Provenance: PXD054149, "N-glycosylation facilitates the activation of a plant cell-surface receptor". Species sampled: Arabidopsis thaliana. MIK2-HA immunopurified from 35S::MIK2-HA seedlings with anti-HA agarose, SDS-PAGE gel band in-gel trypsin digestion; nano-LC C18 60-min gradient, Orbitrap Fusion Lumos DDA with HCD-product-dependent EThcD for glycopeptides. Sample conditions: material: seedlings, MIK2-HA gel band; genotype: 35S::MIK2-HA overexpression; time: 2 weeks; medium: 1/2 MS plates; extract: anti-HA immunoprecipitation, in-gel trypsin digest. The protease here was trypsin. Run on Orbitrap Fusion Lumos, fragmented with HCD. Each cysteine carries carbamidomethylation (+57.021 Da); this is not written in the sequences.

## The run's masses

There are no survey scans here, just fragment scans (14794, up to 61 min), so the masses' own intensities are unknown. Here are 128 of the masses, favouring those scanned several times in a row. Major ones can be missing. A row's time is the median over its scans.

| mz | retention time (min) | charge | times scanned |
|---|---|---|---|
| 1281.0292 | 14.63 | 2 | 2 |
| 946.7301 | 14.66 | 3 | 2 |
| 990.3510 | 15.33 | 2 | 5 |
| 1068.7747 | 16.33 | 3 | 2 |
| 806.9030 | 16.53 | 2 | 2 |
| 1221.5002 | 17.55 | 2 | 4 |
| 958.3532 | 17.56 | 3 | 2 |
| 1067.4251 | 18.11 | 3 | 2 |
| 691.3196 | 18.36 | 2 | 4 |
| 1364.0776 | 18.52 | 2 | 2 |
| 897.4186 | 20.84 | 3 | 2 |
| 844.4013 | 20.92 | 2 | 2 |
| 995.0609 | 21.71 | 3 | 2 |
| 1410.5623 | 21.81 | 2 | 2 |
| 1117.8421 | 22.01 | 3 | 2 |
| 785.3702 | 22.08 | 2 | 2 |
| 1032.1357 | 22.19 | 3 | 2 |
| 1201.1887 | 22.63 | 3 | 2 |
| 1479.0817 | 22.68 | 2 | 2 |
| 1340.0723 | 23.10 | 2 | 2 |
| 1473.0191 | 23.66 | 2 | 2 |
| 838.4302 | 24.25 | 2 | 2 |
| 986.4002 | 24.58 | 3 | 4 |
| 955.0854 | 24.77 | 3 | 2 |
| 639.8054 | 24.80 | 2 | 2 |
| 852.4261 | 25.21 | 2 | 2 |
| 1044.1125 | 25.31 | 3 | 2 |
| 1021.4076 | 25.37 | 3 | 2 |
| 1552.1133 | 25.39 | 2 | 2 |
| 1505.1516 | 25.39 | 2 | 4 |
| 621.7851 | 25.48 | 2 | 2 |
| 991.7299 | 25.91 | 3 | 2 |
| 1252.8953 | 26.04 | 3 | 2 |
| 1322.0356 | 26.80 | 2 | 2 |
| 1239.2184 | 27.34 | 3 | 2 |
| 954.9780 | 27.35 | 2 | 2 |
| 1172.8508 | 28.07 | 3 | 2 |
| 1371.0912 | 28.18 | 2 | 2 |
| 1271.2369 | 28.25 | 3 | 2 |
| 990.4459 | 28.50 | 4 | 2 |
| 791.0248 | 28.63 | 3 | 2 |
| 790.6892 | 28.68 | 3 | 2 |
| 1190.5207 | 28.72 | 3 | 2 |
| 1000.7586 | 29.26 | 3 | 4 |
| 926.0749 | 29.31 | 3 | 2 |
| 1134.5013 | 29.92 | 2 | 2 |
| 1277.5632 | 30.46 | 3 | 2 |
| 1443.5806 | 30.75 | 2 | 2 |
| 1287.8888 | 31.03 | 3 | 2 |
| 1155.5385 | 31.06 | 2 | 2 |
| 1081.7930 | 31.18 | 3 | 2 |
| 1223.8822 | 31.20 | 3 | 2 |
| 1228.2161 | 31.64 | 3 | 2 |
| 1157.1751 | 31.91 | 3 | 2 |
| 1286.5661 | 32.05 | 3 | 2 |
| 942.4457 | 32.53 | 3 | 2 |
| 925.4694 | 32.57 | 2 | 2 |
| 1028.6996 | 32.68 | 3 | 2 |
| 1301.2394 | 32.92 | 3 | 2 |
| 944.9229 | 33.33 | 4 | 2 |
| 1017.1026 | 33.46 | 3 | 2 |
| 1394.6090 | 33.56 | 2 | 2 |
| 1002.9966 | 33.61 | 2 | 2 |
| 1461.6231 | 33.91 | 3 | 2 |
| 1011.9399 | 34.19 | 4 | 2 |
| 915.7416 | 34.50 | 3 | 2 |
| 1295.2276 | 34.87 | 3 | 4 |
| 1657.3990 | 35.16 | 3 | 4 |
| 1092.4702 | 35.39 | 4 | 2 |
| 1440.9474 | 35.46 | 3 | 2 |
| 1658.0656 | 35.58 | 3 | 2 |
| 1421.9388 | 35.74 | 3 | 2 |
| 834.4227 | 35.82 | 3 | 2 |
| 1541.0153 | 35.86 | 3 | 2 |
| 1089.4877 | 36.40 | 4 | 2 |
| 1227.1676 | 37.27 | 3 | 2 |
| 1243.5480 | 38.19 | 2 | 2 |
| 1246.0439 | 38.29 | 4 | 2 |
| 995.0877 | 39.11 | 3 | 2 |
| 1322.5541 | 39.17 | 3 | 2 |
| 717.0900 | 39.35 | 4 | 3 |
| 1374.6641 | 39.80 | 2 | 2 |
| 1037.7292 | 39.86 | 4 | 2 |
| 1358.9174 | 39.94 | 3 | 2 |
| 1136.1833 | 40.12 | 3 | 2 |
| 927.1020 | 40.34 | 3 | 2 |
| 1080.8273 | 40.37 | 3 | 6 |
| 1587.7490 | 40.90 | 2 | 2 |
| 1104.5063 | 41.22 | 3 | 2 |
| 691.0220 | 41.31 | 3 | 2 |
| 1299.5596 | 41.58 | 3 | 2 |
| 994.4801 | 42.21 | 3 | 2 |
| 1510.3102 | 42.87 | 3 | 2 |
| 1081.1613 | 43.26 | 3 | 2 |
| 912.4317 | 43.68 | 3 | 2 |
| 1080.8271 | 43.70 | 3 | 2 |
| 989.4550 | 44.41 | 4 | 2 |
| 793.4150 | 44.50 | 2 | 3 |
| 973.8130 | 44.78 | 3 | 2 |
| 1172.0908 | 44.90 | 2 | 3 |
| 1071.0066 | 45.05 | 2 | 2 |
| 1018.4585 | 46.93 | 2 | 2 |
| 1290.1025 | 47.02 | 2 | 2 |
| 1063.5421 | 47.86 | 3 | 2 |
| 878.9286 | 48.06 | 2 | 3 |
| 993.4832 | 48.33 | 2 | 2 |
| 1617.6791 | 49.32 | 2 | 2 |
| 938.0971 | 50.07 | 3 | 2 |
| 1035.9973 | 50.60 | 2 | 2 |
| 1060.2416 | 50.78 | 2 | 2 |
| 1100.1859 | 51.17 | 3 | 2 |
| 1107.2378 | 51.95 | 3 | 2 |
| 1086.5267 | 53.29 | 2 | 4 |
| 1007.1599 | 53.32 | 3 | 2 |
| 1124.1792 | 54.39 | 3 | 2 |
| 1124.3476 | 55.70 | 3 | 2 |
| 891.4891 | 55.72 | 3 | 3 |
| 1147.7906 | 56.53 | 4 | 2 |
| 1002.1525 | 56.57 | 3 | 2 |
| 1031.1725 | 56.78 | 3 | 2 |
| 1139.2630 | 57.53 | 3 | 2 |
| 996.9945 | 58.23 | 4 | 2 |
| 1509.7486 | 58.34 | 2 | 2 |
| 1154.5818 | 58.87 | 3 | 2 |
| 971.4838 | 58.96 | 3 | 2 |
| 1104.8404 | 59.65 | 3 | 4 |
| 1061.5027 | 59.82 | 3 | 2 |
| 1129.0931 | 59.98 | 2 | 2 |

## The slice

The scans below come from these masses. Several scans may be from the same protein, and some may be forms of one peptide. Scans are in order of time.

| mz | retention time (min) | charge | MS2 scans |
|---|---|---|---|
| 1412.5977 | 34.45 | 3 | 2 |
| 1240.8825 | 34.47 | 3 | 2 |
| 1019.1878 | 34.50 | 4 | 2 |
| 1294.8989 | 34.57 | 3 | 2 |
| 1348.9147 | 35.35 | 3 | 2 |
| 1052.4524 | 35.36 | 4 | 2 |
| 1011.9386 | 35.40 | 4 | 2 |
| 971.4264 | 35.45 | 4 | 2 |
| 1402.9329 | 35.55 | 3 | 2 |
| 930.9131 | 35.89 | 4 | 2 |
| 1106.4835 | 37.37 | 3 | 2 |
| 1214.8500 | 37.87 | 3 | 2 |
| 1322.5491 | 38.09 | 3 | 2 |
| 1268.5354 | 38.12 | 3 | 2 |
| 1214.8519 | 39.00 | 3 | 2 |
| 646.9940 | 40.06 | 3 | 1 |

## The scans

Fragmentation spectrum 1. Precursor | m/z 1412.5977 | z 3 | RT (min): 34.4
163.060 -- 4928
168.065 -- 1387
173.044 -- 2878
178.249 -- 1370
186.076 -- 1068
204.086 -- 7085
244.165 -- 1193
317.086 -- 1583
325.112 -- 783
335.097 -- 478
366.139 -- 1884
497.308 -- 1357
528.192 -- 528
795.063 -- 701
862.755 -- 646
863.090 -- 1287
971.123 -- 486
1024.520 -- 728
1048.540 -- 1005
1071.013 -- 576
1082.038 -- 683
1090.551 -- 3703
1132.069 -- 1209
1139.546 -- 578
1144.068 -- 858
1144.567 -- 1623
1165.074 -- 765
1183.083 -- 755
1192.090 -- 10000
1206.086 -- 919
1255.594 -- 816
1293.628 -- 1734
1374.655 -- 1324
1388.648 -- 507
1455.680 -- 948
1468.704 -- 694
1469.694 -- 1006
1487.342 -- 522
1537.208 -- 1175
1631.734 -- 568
Candidates: unidentified

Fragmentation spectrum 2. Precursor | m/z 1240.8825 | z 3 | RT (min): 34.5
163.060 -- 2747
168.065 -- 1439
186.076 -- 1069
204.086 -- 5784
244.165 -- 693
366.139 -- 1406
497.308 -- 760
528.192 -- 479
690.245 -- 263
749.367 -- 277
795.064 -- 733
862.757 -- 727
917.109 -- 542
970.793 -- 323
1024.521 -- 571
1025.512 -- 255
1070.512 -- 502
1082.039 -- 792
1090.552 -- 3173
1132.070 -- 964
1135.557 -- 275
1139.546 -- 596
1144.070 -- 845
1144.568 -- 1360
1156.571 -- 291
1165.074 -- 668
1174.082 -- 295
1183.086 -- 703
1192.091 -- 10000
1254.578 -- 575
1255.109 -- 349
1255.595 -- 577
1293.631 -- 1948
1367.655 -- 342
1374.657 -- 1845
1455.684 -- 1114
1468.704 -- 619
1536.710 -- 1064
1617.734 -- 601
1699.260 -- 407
Candidates: {"GGKLEN(+1540.53)LTLDDNHFEGPVPK": "90%"}
Peak assignments:
163.060 -- 2747 "unassigned"
168.065 -- 1439 "HexNAc-2H2O oxonium"
186.076 -- 1069 "HexNAc-H2O oxonium"
204.086 -- 5784 "HexNAc oxonium"
244.165 -- 693 "y2"
366.139 -- 1406 "HexHexNAc oxonium"
497.308 -- 760 "y5"
528.192 -- 479 "Hex2HexNAc oxonium"
690.245 -- 263 "unassigned"
749.367 -- 277 "unassigned"
795.064 -- 733 "Y1+++"
862.757 -- 727 "Y2+++"
917.109 -- 542 "unassigned"
970.793 -- 323 "Y4+++"
1024.521 -- 571 "y9"
1025.512 -- 255 "unassigned"
1070.512 -- 502 "unassigned"
1082.039 -- 792 "unassigned"
1090.552 -- 3173 "Y0++"
1132.070 -- 964 "unassigned"
1135.557 -- 275 "unassigned"
1139.546 -- 596 "y10"
1144.070 -- 845 "unassigned"
1144.568 -- 1360 "unassigned"
1156.571 -- 291 "unassigned"
1165.074 -- 668 "unassigned"
1174.082 -- 295 "unassigned"
1183.086 -- 703 "unassigned"
1192.091 -- 10000 "Y1++"
1254.578 -- 575 "y11"
1255.109 -- 349 "unassigned"
1255.595 -- 577 "unassigned"
1293.631 -- 1948 "Y2++"
1367.655 -- 342 "y12"
1374.657 -- 1845 "Y3++"
1455.684 -- 1114 "Y4++"
1468.704 -- 619 "y13"
1536.710 -- 1064 "Y5++"
1617.734 -- 601 "unassigned"
1699.260 -- 407 "unassigned"

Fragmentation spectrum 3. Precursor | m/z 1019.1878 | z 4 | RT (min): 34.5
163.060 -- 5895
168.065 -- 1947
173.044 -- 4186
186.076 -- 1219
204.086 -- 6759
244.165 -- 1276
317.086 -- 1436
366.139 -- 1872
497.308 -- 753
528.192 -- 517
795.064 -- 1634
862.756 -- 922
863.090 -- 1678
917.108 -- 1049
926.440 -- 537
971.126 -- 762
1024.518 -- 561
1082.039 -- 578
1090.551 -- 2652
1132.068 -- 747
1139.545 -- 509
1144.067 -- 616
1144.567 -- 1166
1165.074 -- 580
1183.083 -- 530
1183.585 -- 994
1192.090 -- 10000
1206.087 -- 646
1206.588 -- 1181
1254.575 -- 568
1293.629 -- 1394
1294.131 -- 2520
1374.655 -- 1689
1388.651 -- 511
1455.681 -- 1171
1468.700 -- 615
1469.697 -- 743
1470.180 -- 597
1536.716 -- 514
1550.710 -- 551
Candidates: unidentified

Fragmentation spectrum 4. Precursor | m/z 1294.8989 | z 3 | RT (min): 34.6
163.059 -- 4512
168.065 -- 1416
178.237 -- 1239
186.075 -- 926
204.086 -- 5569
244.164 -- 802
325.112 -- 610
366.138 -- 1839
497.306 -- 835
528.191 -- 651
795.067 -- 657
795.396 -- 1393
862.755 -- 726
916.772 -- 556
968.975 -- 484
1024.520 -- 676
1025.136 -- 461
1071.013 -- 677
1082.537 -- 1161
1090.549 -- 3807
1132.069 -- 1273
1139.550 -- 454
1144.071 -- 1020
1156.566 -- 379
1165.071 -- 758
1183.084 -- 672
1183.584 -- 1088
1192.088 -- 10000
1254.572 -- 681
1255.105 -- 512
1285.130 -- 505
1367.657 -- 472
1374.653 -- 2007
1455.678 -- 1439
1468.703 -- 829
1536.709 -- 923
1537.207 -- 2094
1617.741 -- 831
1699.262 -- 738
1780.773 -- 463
Candidates: {"GGKLEN(+1702.58)LTLDDNHFEGPVPK": "90%"}
Peak assignments:
163.059 -- 4512 "unassigned"
168.065 -- 1416 "HexNAc-2H2O oxonium"
178.237 -- 1239 "unassigned"
186.075 -- 926 "HexNAc-H2O oxonium"
204.086 -- 5569 "HexNAc oxonium"
244.164 -- 802 "y2"
325.112 -- 610 "unassigned"
366.138 -- 1839 "HexHexNAc oxonium"
497.306 -- 835 "y5"
528.191 -- 651 "Hex2HexNAc oxonium"
795.067 -- 657 "Y1+++"
795.396 -- 1393 "Y1+++ iso1"
862.755 -- 726 "Y2+++"
916.772 -- 556 "Y3+++"
968.975 -- 484 "b18++"
1024.520 -- 676 "y9"
1025.136 -- 461 "unassigned"
1071.013 -- 677 "unassigned"
1082.537 -- 1161 "unassigned"
1090.549 -- 3807 "Y0++"
1132.069 -- 1273 "unassigned"
1139.550 -- 454 "y10"
1144.071 -- 1020 "unassigned"
1156.566 -- 379 "unassigned"
1165.071 -- 758 "unassigned"
1183.084 -- 672 "unassigned"
1183.584 -- 1088 "unassigned"
1192.088 -- 10000 "Y1++"
1254.572 -- 681 "y11"
1255.105 -- 512 "unassigned"
1285.130 -- 505 "unassigned"
1367.657 -- 472 "y12"
1374.653 -- 2007 "Y3++"
1455.678 -- 1439 "Y4++"
1468.703 -- 829 "y13"
1536.709 -- 923 "Y5++"
1537.207 -- 2094 "Y5++ iso1"
1617.741 -- 831 "unassigned"
1699.262 -- 738 "unassigned"
1780.773 -- 463 "unassigned"

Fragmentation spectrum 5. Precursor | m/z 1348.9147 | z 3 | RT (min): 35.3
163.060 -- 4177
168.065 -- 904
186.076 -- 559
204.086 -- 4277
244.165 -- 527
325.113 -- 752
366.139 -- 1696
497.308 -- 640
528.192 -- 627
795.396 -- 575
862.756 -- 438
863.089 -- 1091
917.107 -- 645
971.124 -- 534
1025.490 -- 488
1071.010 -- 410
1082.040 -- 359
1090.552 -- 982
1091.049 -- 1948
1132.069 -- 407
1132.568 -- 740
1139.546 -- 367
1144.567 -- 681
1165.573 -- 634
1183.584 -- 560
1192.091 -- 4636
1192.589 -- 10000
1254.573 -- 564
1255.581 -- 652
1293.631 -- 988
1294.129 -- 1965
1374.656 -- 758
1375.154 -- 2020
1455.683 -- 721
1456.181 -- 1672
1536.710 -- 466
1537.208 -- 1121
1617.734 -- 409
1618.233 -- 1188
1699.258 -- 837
Candidates: {"GGKLEN(+1864.63)LTLDDNHFEGPVPK": "90%"}
Peak assignments:
163.060 -- 4177 "unassigned"
168.065 -- 904 "HexNAc-2H2O oxonium"
186.076 -- 559 "HexNAc-H2O oxonium"
204.086 -- 4277 "HexNAc oxonium"
244.165 -- 527 "y2"
325.113 -- 752 "unassigned"
366.139 -- 1696 "HexHexNAc oxonium"
497.308 -- 640 "y5"
528.192 -- 627 "Hex2HexNAc oxonium"
795.396 -- 575 "unassigned"
862.756 -- 438 "Y2+++"
863.089 -- 1091 "Y2+++ iso1"
917.107 -- 645 "unassigned"
971.124 -- 534 "unassigned"
1025.490 -- 488 "unassigned"
1071.010 -- 410 "unassigned"
1082.040 -- 359 "unassigned"
1090.552 -- 982 "Y0++"
1091.049 -- 1948 "Y0++ iso1"
1132.069 -- 407 "unassigned"
1132.568 -- 740 "unassigned"
1139.546 -- 367 "y10"
1144.567 -- 681 "unassigned"
1165.573 -- 634 "unassigned"
1183.584 -- 560 "unassigned"
1192.091 -- 4636 "Y1++"
1192.589 -- 10000 "Y1++ iso1"
1254.573 -- 564 "y11"
1255.581 -- 652 "y11 iso1"
1293.631 -- 988 "Y2++"
1294.129 -- 1965 "Y2++ iso1"
1374.656 -- 758 "Y3++"
1375.154 -- 2020 "Y3++ iso1"
1455.683 -- 721 "Y4++"
1456.181 -- 1672 "Y4++ iso1"
1536.710 -- 466 "Y5++"
1537.208 -- 1121 "Y5++ iso1"
1617.734 -- 409 "unassigned"
1618.233 -- 1188 "unassigned"
1699.258 -- 837 "unassigned"

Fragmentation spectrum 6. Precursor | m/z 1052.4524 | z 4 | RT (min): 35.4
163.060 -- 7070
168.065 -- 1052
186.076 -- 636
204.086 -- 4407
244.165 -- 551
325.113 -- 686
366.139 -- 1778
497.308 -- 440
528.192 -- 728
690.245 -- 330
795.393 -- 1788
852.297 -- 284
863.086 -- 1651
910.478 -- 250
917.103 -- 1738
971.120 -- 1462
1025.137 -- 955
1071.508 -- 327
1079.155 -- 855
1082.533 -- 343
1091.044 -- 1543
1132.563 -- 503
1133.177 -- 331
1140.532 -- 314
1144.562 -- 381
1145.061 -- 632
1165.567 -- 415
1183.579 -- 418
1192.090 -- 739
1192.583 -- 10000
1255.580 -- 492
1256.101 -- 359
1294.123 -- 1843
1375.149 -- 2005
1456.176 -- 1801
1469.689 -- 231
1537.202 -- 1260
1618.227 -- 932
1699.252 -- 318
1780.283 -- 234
Candidates: none found

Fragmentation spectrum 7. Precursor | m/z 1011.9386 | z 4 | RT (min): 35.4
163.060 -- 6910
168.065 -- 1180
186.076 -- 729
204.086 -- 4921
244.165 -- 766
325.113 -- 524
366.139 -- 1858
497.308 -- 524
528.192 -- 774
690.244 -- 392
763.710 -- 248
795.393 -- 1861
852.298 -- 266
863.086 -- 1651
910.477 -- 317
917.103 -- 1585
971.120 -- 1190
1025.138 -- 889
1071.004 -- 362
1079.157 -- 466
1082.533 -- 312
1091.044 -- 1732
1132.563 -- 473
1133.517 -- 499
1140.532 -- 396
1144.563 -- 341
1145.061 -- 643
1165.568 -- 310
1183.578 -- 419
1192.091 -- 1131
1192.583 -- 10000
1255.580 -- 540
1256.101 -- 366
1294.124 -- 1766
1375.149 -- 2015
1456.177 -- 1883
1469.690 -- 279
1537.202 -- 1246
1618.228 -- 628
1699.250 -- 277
Candidates: no peptide assigned

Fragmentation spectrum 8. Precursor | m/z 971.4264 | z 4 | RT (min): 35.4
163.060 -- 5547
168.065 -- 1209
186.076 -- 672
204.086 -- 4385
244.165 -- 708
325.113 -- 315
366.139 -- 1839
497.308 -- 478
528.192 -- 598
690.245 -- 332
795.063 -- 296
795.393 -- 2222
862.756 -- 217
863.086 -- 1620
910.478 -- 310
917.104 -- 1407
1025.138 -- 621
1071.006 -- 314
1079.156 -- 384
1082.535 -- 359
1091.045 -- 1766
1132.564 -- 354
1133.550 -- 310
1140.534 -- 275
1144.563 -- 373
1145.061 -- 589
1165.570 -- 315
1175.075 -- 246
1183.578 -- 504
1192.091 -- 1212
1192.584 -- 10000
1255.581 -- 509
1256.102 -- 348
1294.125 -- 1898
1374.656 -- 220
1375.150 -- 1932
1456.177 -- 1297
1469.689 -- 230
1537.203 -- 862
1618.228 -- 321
Candidates: not identified

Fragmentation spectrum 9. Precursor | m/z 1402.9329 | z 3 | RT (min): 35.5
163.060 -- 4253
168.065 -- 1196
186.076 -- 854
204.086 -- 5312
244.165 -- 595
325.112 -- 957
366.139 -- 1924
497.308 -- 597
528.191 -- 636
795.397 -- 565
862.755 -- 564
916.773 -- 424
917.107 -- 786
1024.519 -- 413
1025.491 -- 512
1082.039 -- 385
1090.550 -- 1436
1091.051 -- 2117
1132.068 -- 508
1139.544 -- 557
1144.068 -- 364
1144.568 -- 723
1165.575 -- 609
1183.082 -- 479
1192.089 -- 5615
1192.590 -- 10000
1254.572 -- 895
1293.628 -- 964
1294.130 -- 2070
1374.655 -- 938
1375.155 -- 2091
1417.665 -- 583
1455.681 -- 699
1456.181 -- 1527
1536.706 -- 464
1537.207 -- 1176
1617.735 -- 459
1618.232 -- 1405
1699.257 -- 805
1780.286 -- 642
Candidates: {"GGKLEN(+2026.69)LTLDDNHFEGPVPK": "90%"}
Peak assignments:
163.060 -- 4253 "unassigned"
168.065 -- 1196 "HexNAc-2H2O oxonium"
186.076 -- 854 "HexNAc-H2O oxonium"
204.086 -- 5312 "HexNAc oxonium"
244.165 -- 595 "y2"
325.112 -- 957 "unassigned"
366.139 -- 1924 "HexHexNAc oxonium"
497.308 -- 597 "y5"
528.191 -- 636 "Hex2HexNAc oxonium"
795.397 -- 565 "unassigned"
862.755 -- 564 "Y2+++"
916.773 -- 424 "Y3+++"
917.107 -- 786 "Y3+++ iso1"
1024.519 -- 413 "y9"
1025.491 -- 512 "unassigned"
1082.039 -- 385 "unassigned"
1090.550 -- 1436 "Y0++"
1091.051 -- 2117 "Y0++ iso1"
1132.068 -- 508 "unassigned"
1139.544 -- 557 "y10"
1144.068 -- 364 "unassigned"
1144.568 -- 723 "unassigned"
1165.575 -- 609 "unassigned"
1183.082 -- 479 "unassigned"
1192.089 -- 5615 "Y1++"
1192.590 -- 10000 "Y1++ iso1"
1254.572 -- 895 "y11"
1293.628 -- 964 "Y2++"
1294.130 -- 2070 "Y2++ iso1"
1374.655 -- 938 "Y3++"
1375.155 -- 2091 "Y3++ iso1"
1417.665 -- 583 "unassigned"
1455.681 -- 699 "Y4++"
1456.181 -- 1527 "Y4++ iso1"
1536.706 -- 464 "Y5++"
1537.207 -- 1176 "Y5++ iso1"
1617.735 -- 459 "unassigned"
1618.232 -- 1405 "unassigned"
1699.257 -- 805 "unassigned"
1780.286 -- 642 "unassigned"

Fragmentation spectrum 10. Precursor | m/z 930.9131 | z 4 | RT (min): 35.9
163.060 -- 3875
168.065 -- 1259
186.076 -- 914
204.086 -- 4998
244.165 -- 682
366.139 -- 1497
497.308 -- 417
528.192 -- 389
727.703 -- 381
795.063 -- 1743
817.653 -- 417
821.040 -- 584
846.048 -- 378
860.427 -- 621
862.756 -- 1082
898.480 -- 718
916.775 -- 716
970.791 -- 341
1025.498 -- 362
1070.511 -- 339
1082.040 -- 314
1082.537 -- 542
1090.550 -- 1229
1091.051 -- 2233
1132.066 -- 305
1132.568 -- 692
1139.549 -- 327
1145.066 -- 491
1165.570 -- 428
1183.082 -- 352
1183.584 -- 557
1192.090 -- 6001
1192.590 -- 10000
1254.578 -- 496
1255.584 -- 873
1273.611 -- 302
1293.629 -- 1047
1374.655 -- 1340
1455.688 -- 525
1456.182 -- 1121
Candidates: {"GGKLEN(+1540.53)LTLDDNHFEGPVPK": "90%"}
Peak assignments:
163.060 -- 3875 "unassigned"
168.065 -- 1259 "HexNAc-2H2O oxonium"
186.076 -- 914 "HexNAc-H2O oxonium"
204.086 -- 4998 "HexNAc oxonium"
244.165 -- 682 "y2"
366.139 -- 1497 "HexHexNAc oxonium"
497.308 -- 417 "y5"
528.192 -- 389 "Hex2HexNAc oxonium"
727.703 -- 381 "unassigned"
795.063 -- 1743 "Y1+++"
817.653 -- 417 "unassigned"
821.040 -- 584 "unassigned"
846.048 -- 378 "unassigned"
860.427 -- 621 "unassigned"
862.756 -- 1082 "Y2+++"
898.480 -- 718 "unassigned"
916.775 -- 716 "Y3+++"
970.791 -- 341 "Y4+++"
1025.498 -- 362 "unassigned"
1070.511 -- 339 "unassigned"
1082.040 -- 314 "unassigned"
1082.537 -- 542 "unassigned"
1090.550 -- 1229 "Y0++"
1091.051 -- 2233 "Y0++ iso1"
1132.066 -- 305 "unassigned"
1132.568 -- 692 "unassigned"
1139.549 -- 327 "y10"
1145.066 -- 491 "unassigned"
1165.570 -- 428 "unassigned"
1183.082 -- 352 "unassigned"
1183.584 -- 557 "unassigned"
1192.090 -- 6001 "Y1++"
1192.590 -- 10000 "Y1++ iso1"
1254.578 -- 496 "y11"
1255.584 -- 873 "unassigned"
1273.611 -- 302 "unassigned"
1293.629 -- 1047 "Y2++"
1374.655 -- 1340 "Y3++"
1455.688 -- 525 "Y4++"
1456.182 -- 1121 "Y4++ iso1"

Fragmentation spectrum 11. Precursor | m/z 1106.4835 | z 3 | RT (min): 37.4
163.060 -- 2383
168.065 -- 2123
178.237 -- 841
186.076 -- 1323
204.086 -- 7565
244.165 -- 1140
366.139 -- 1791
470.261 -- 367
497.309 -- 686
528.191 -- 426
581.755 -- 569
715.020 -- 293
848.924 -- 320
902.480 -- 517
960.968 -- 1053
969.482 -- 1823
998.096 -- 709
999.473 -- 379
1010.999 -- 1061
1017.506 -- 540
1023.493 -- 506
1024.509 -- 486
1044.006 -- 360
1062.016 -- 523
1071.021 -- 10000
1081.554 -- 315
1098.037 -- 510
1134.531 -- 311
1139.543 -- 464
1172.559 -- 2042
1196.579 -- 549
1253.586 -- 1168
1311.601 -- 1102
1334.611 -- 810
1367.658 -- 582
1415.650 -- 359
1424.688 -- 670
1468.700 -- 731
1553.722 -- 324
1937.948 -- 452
Candidates: {"LEN(+1378.48)LTLDDNHFEGPVPK via the M+1 peak": "90%"}
Peak assignments:
163.060 -- 2383 "unassigned"
168.065 -- 2123 "HexNAc-2H2O oxonium"
178.237 -- 841 "unassigned"
186.076 -- 1323 "HexNAc-H2O oxonium"
204.086 -- 7565 "HexNAc oxonium"
244.165 -- 1140 "y2"
366.139 -- 1791 "HexHexNAc oxonium"
470.261 -- 367 "b4"
497.309 -- 686 "y5"
528.191 -- 426 "Hex2HexNAc oxonium"
581.755 -- 569 "unassigned"
715.020 -- 293 "unassigned"
848.924 -- 320 "unassigned"
902.480 -- 517 "unassigned"
960.968 -- 1053 "unassigned"
969.482 -- 1823 "Y0++"
998.096 -- 709 "unassigned"
999.473 -- 379 "unassigned"
1010.999 -- 1061 "unassigned"
1017.506 -- 540 "unassigned"
1023.493 -- 506 "unassigned"
1024.509 -- 486 "y9"
1044.006 -- 360 "unassigned"
1062.016 -- 523 "unassigned"
1071.021 -- 10000 "Y1++"
1081.554 -- 315 "unassigned"
1098.037 -- 510 "unassigned"
1134.531 -- 311 "unassigned"
1139.543 -- 464 "y10"
1172.559 -- 2042 "Y2++"
1196.579 -- 549 "unassigned"
1253.586 -- 1168 "Y3++"
1311.601 -- 1102 "unassigned"
1334.611 -- 810 "Y4++"
1367.658 -- 582 "y12"
1415.650 -- 359 "Y5++"
1424.688 -- 670 "unassigned"
1468.700 -- 731 "y13"
1553.722 -- 324 "unassigned"
1937.948 -- 452 "Y0"

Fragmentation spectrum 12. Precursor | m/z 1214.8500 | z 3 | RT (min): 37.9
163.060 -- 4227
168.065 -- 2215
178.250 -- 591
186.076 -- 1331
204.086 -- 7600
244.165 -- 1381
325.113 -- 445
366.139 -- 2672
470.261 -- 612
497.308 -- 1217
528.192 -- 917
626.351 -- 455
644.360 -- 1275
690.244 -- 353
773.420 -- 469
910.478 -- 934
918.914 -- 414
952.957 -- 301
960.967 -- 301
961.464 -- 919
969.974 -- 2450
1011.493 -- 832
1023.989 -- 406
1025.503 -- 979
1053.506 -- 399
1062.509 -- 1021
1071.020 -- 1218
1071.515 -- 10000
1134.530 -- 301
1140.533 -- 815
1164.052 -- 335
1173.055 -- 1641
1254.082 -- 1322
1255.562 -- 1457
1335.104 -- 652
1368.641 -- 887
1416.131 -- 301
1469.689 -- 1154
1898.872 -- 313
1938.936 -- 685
Candidates: not identified

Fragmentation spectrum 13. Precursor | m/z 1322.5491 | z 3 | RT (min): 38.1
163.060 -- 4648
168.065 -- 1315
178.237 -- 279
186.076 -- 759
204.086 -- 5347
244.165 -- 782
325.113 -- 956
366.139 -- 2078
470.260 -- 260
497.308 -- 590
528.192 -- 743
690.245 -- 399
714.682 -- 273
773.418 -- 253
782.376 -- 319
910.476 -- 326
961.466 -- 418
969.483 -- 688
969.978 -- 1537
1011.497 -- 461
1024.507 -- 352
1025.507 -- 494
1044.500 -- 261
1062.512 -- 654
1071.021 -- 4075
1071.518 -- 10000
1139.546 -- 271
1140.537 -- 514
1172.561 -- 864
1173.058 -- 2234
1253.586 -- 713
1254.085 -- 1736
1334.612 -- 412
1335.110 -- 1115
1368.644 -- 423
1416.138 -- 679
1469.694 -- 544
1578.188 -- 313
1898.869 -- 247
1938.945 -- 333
Candidates: {"LEN(+2026.69)LTLDDNHFEGPVPK via the M+1 peak": "90%"}
Peak assignments:
163.060 -- 4648 "unassigned"
168.065 -- 1315 "HexNAc-2H2O oxonium"
178.237 -- 279 "unassigned"
186.076 -- 759 "HexNAc-H2O oxonium"
204.086 -- 5347 "HexNAc oxonium"
244.165 -- 782 "y2"
325.113 -- 956 "unassigned"
366.139 -- 2078 "HexHexNAc oxonium"
470.260 -- 260 "b4"
497.308 -- 590 "y5"
528.192 -- 743 "Hex2HexNAc oxonium"
690.245 -- 399 "unassigned"
714.682 -- 273 "unassigned"
773.418 -- 253 "y7"
782.376 -- 319 "unassigned"
910.476 -- 326 "y8"
961.466 -- 418 "unassigned"
969.483 -- 688 "Y0++"
969.978 -- 1537 "Y0++ iso1"
1011.497 -- 461 "unassigned"
1024.507 -- 352 "unassigned"
1025.507 -- 494 "unassigned"
1044.500 -- 261 "unassigned"
1062.512 -- 654 "unassigned"
1071.021 -- 4075 "Y1++"
1071.518 -- 10000 "Y1++ iso1"
1139.546 -- 271 "y10"
1140.537 -- 514 "unassigned"
1172.561 -- 864 "Y2++"
1173.058 -- 2234 "Y2++ iso1"
1253.586 -- 713 "Y3++"
1254.085 -- 1736 "Y3++ iso1"
1334.612 -- 412 "Y4++"
1335.110 -- 1115 "Y4++ iso1"
1368.644 -- 423 "unassigned"
1416.138 -- 679 "unassigned"
1469.694 -- 544 "unassigned"
1578.188 -- 313 "unassigned"
1898.869 -- 247 "unassigned"
1938.945 -- 333 "unassigned"

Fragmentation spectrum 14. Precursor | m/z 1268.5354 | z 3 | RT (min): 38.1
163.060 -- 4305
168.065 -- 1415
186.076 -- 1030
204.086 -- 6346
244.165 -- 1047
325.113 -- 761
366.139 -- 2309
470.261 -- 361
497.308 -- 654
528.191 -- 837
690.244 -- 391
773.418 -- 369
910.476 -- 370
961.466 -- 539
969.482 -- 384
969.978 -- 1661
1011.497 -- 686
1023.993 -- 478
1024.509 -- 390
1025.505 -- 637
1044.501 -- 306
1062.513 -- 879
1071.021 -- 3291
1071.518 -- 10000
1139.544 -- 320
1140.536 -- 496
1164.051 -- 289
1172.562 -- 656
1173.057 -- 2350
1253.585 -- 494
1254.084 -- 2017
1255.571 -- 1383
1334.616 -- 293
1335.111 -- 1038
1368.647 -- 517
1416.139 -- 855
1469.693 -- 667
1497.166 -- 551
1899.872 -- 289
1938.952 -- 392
Candidates: {"LEN(+1864.63)LTLDDNHFEGPVPK via the M+1 peak": "90%"}
Peak assignments:
163.060 -- 4305 "unassigned"
168.065 -- 1415 "HexNAc-2H2O oxonium"
186.076 -- 1030 "HexNAc-H2O oxonium"
204.086 -- 6346 "HexNAc oxonium"
244.165 -- 1047 "y2"
325.113 -- 761 "unassigned"
366.139 -- 2309 "HexHexNAc oxonium"
470.261 -- 361 "b4"
497.308 -- 654 "y5"
528.191 -- 837 "Hex2HexNAc oxonium"
690.244 -- 391 "unassigned"
773.418 -- 369 "y7"
910.476 -- 370 "y8"
961.466 -- 539 "unassigned"
969.482 -- 384 "Y0++"
969.978 -- 1661 "Y0++ iso1"
1011.497 -- 686 "unassigned"
1023.993 -- 478 "unassigned"
1024.509 -- 390 "unassigned"
1025.505 -- 637 "unassigned"
1044.501 -- 306 "unassigned"
1062.513 -- 879 "unassigned"
1071.021 -- 3291 "Y1++"
1071.518 -- 10000 "Y1++ iso1"
1139.544 -- 320 "y10"
1140.536 -- 496 "unassigned"
1164.051 -- 289 "unassigned"
1172.562 -- 656 "Y2++"
1173.057 -- 2350 "Y2++ iso1"
1253.585 -- 494 "Y3++"
1254.084 -- 2017 "Y3++ iso1"
1255.571 -- 1383 "unassigned"
1334.616 -- 293 "Y4++"
1335.111 -- 1038 "Y4++ iso1"
1368.647 -- 517 "unassigned"
1416.139 -- 855 "unassigned"
1469.693 -- 667 "unassigned"
1497.166 -- 551 "unassigned"
1899.872 -- 289 "unassigned"
1938.952 -- 392 "unassigned"

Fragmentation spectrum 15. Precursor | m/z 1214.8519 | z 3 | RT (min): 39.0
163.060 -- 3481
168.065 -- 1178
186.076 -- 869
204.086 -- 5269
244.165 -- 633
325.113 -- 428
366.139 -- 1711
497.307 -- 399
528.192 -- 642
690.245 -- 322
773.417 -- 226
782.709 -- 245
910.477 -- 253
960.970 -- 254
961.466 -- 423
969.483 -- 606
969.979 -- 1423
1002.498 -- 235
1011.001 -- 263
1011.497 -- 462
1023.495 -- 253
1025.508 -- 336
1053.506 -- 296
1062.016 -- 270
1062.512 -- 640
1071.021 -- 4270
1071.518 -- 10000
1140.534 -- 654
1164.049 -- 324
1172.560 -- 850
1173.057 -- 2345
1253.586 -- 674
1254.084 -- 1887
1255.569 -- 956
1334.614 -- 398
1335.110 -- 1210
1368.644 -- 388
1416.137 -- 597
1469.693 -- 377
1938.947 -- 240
Candidates: {"LEN(+1702.58)LTLDDNHFEGPVPK via the M+2 peak": "90%"}
Peak assignments:
163.060 -- 3481 "unassigned"
168.065 -- 1178 "HexNAc-2H2O oxonium"
186.076 -- 869 "HexNAc-H2O oxonium"
204.086 -- 5269 "HexNAc oxonium"
244.165 -- 633 "y2"
325.113 -- 428 "unassigned"
366.139 -- 1711 "HexHexNAc oxonium"
497.307 -- 399 "y5"
528.192 -- 642 "Hex2HexNAc oxonium"
690.245 -- 322 "unassigned"
773.417 -- 226 "y7"
782.709 -- 245 "unassigned"
910.477 -- 253 "y8"
960.970 -- 254 "unassigned"
961.466 -- 423 "unassigned"
969.483 -- 606 "Y0++"
969.979 -- 1423 "Y0++ iso1"
1002.498 -- 235 "unassigned"
1011.001 -- 263 "unassigned"
1011.497 -- 462 "unassigned"
1023.495 -- 253 "unassigned"
1025.508 -- 336 "unassigned"
1053.506 -- 296 "unassigned"
1062.016 -- 270 "unassigned"
1062.512 -- 640 "unassigned"
1071.021 -- 4270 "Y1++"
1071.518 -- 10000 "Y1++ iso1"
1140.534 -- 654 "unassigned"
1164.049 -- 324 "unassigned"
1172.560 -- 850 "Y2++"
1173.057 -- 2345 "Y2++ iso1"
1253.586 -- 674 "Y3++"
1254.084 -- 1887 "Y3++ iso1"
1255.569 -- 956 "unassigned"
1334.614 -- 398 "Y4++"
1335.110 -- 1210 "Y4++ iso1"
1368.644 -- 388 "unassigned"
1416.137 -- 597 "unassigned"
1469.693 -- 377 "unassigned"
1938.947 -- 240 "unassigned"

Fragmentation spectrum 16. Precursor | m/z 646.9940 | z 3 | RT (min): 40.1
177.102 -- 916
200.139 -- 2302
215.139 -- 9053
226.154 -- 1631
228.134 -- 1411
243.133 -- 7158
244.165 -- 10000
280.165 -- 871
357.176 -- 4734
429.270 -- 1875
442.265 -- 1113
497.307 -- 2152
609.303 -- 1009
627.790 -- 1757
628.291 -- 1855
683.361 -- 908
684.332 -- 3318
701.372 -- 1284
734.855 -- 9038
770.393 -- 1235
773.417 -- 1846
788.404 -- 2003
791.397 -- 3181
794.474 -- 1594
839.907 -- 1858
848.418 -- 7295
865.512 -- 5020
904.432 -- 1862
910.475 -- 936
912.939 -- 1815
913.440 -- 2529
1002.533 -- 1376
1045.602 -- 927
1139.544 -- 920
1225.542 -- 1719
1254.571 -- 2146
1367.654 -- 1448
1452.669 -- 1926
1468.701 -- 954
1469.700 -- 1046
Candidates: {"LENLTLDDNHFEGPVPK via the M+1 peak": "99%"}
Peak assignments:
177.102 -- 916 "unassigned"
200.139 -- 2302 "int(NL-CO)"
215.139 -- 9053 "a2"
226.154 -- 1631 "y2-H2O"
228.134 -- 1411 "int(NL)"
243.133 -- 7158 "b2"
244.165 -- 10000 "y2"
280.165 -- 871 "unassigned"
357.176 -- 4734 "b3"
429.270 -- 1875 "unassigned"
442.265 -- 1113 "int(NLTL)"
497.307 -- 2152 "y5"
609.303 -- 1009 "unassigned"
627.790 -- 1757 "y11++"
628.291 -- 1855 "y11++ iso1"
683.361 -- 908 "unassigned"
684.332 -- 3318 "y12++"
701.372 -- 1284 "unassigned"
734.855 -- 9038 "y13++"
770.393 -- 1235 "unassigned"
773.417 -- 1846 "y7"
788.404 -- 2003 "unassigned"
791.397 -- 3181 "y14++"
794.474 -- 1594 "unassigned"
839.907 -- 1858 "y15-NH3++"
848.418 -- 7295 "y15++"
865.512 -- 5020 "unassigned"
904.432 -- 1862 "y16-NH3++"
910.475 -- 936 "y8"
912.939 -- 1815 "y16++"
913.440 -- 2529 "y16++ iso1"
1002.533 -- 1376 "unassigned"
1045.602 -- 927 "unassigned"
1139.544 -- 920 "y10"
1225.542 -- 1719 "unassigned"
1254.571 -- 2146 "y11"
1367.654 -- 1448 "y12"
1452.669 -- 1926 "unassigned"
1468.701 -- 954 "y13"
1469.700 -- 1046 "y13 iso1"

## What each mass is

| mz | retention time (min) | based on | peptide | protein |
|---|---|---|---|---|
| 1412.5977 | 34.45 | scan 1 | unknown | - |
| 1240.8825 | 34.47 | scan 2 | GGKLEN(+1540.53)LTLDDNHFEGPVPK | MIK2 |
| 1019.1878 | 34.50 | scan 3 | unknown | - |
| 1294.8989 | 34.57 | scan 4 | GGKLEN(+1702.58)LTLDDNHFEGPVPK | MIK2 |
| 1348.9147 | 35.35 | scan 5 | GGKLEN(+1864.63)LTLDDNHFEGPVPK | MIK2 |
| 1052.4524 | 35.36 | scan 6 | unknown | - |
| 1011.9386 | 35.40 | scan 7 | unknown | - |
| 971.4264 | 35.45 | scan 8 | unknown | - |
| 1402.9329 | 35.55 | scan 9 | GGKLEN(+2026.69)LTLDDNHFEGPVPK | MIK2 |
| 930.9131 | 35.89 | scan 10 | GGKLEN(+1540.53)LTLDDNHFEGPVPK | MIK2 |
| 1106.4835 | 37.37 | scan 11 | LEN(+1378.48)LTLDDNHFEGPVPK via the M+1 peak | MIK2 |
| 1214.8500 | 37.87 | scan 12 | unknown | - |
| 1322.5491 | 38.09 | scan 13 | LEN(+2026.69)LTLDDNHFEGPVPK via the M+1 peak | MIK2 |
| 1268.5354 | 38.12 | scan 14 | LEN(+1864.63)LTLDDNHFEGPVPK via the M+1 peak | MIK2 |
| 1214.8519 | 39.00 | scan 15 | LEN(+1702.58)LTLDDNHFEGPVPK via the M+2 peak | MIK2 |
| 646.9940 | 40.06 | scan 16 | LENLTLDDNHFEGPVPK via the M+1 peak | MIK2 |

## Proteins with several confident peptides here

- Scans 2, 4, 5, 9, 10, 11, 13, 14, 15 and 16: 2 peptides of MDIS1-interacting receptor like kinase 2 (MIK2, Q8VZG8). These scans cover residues 405-424 of its 1045 residues.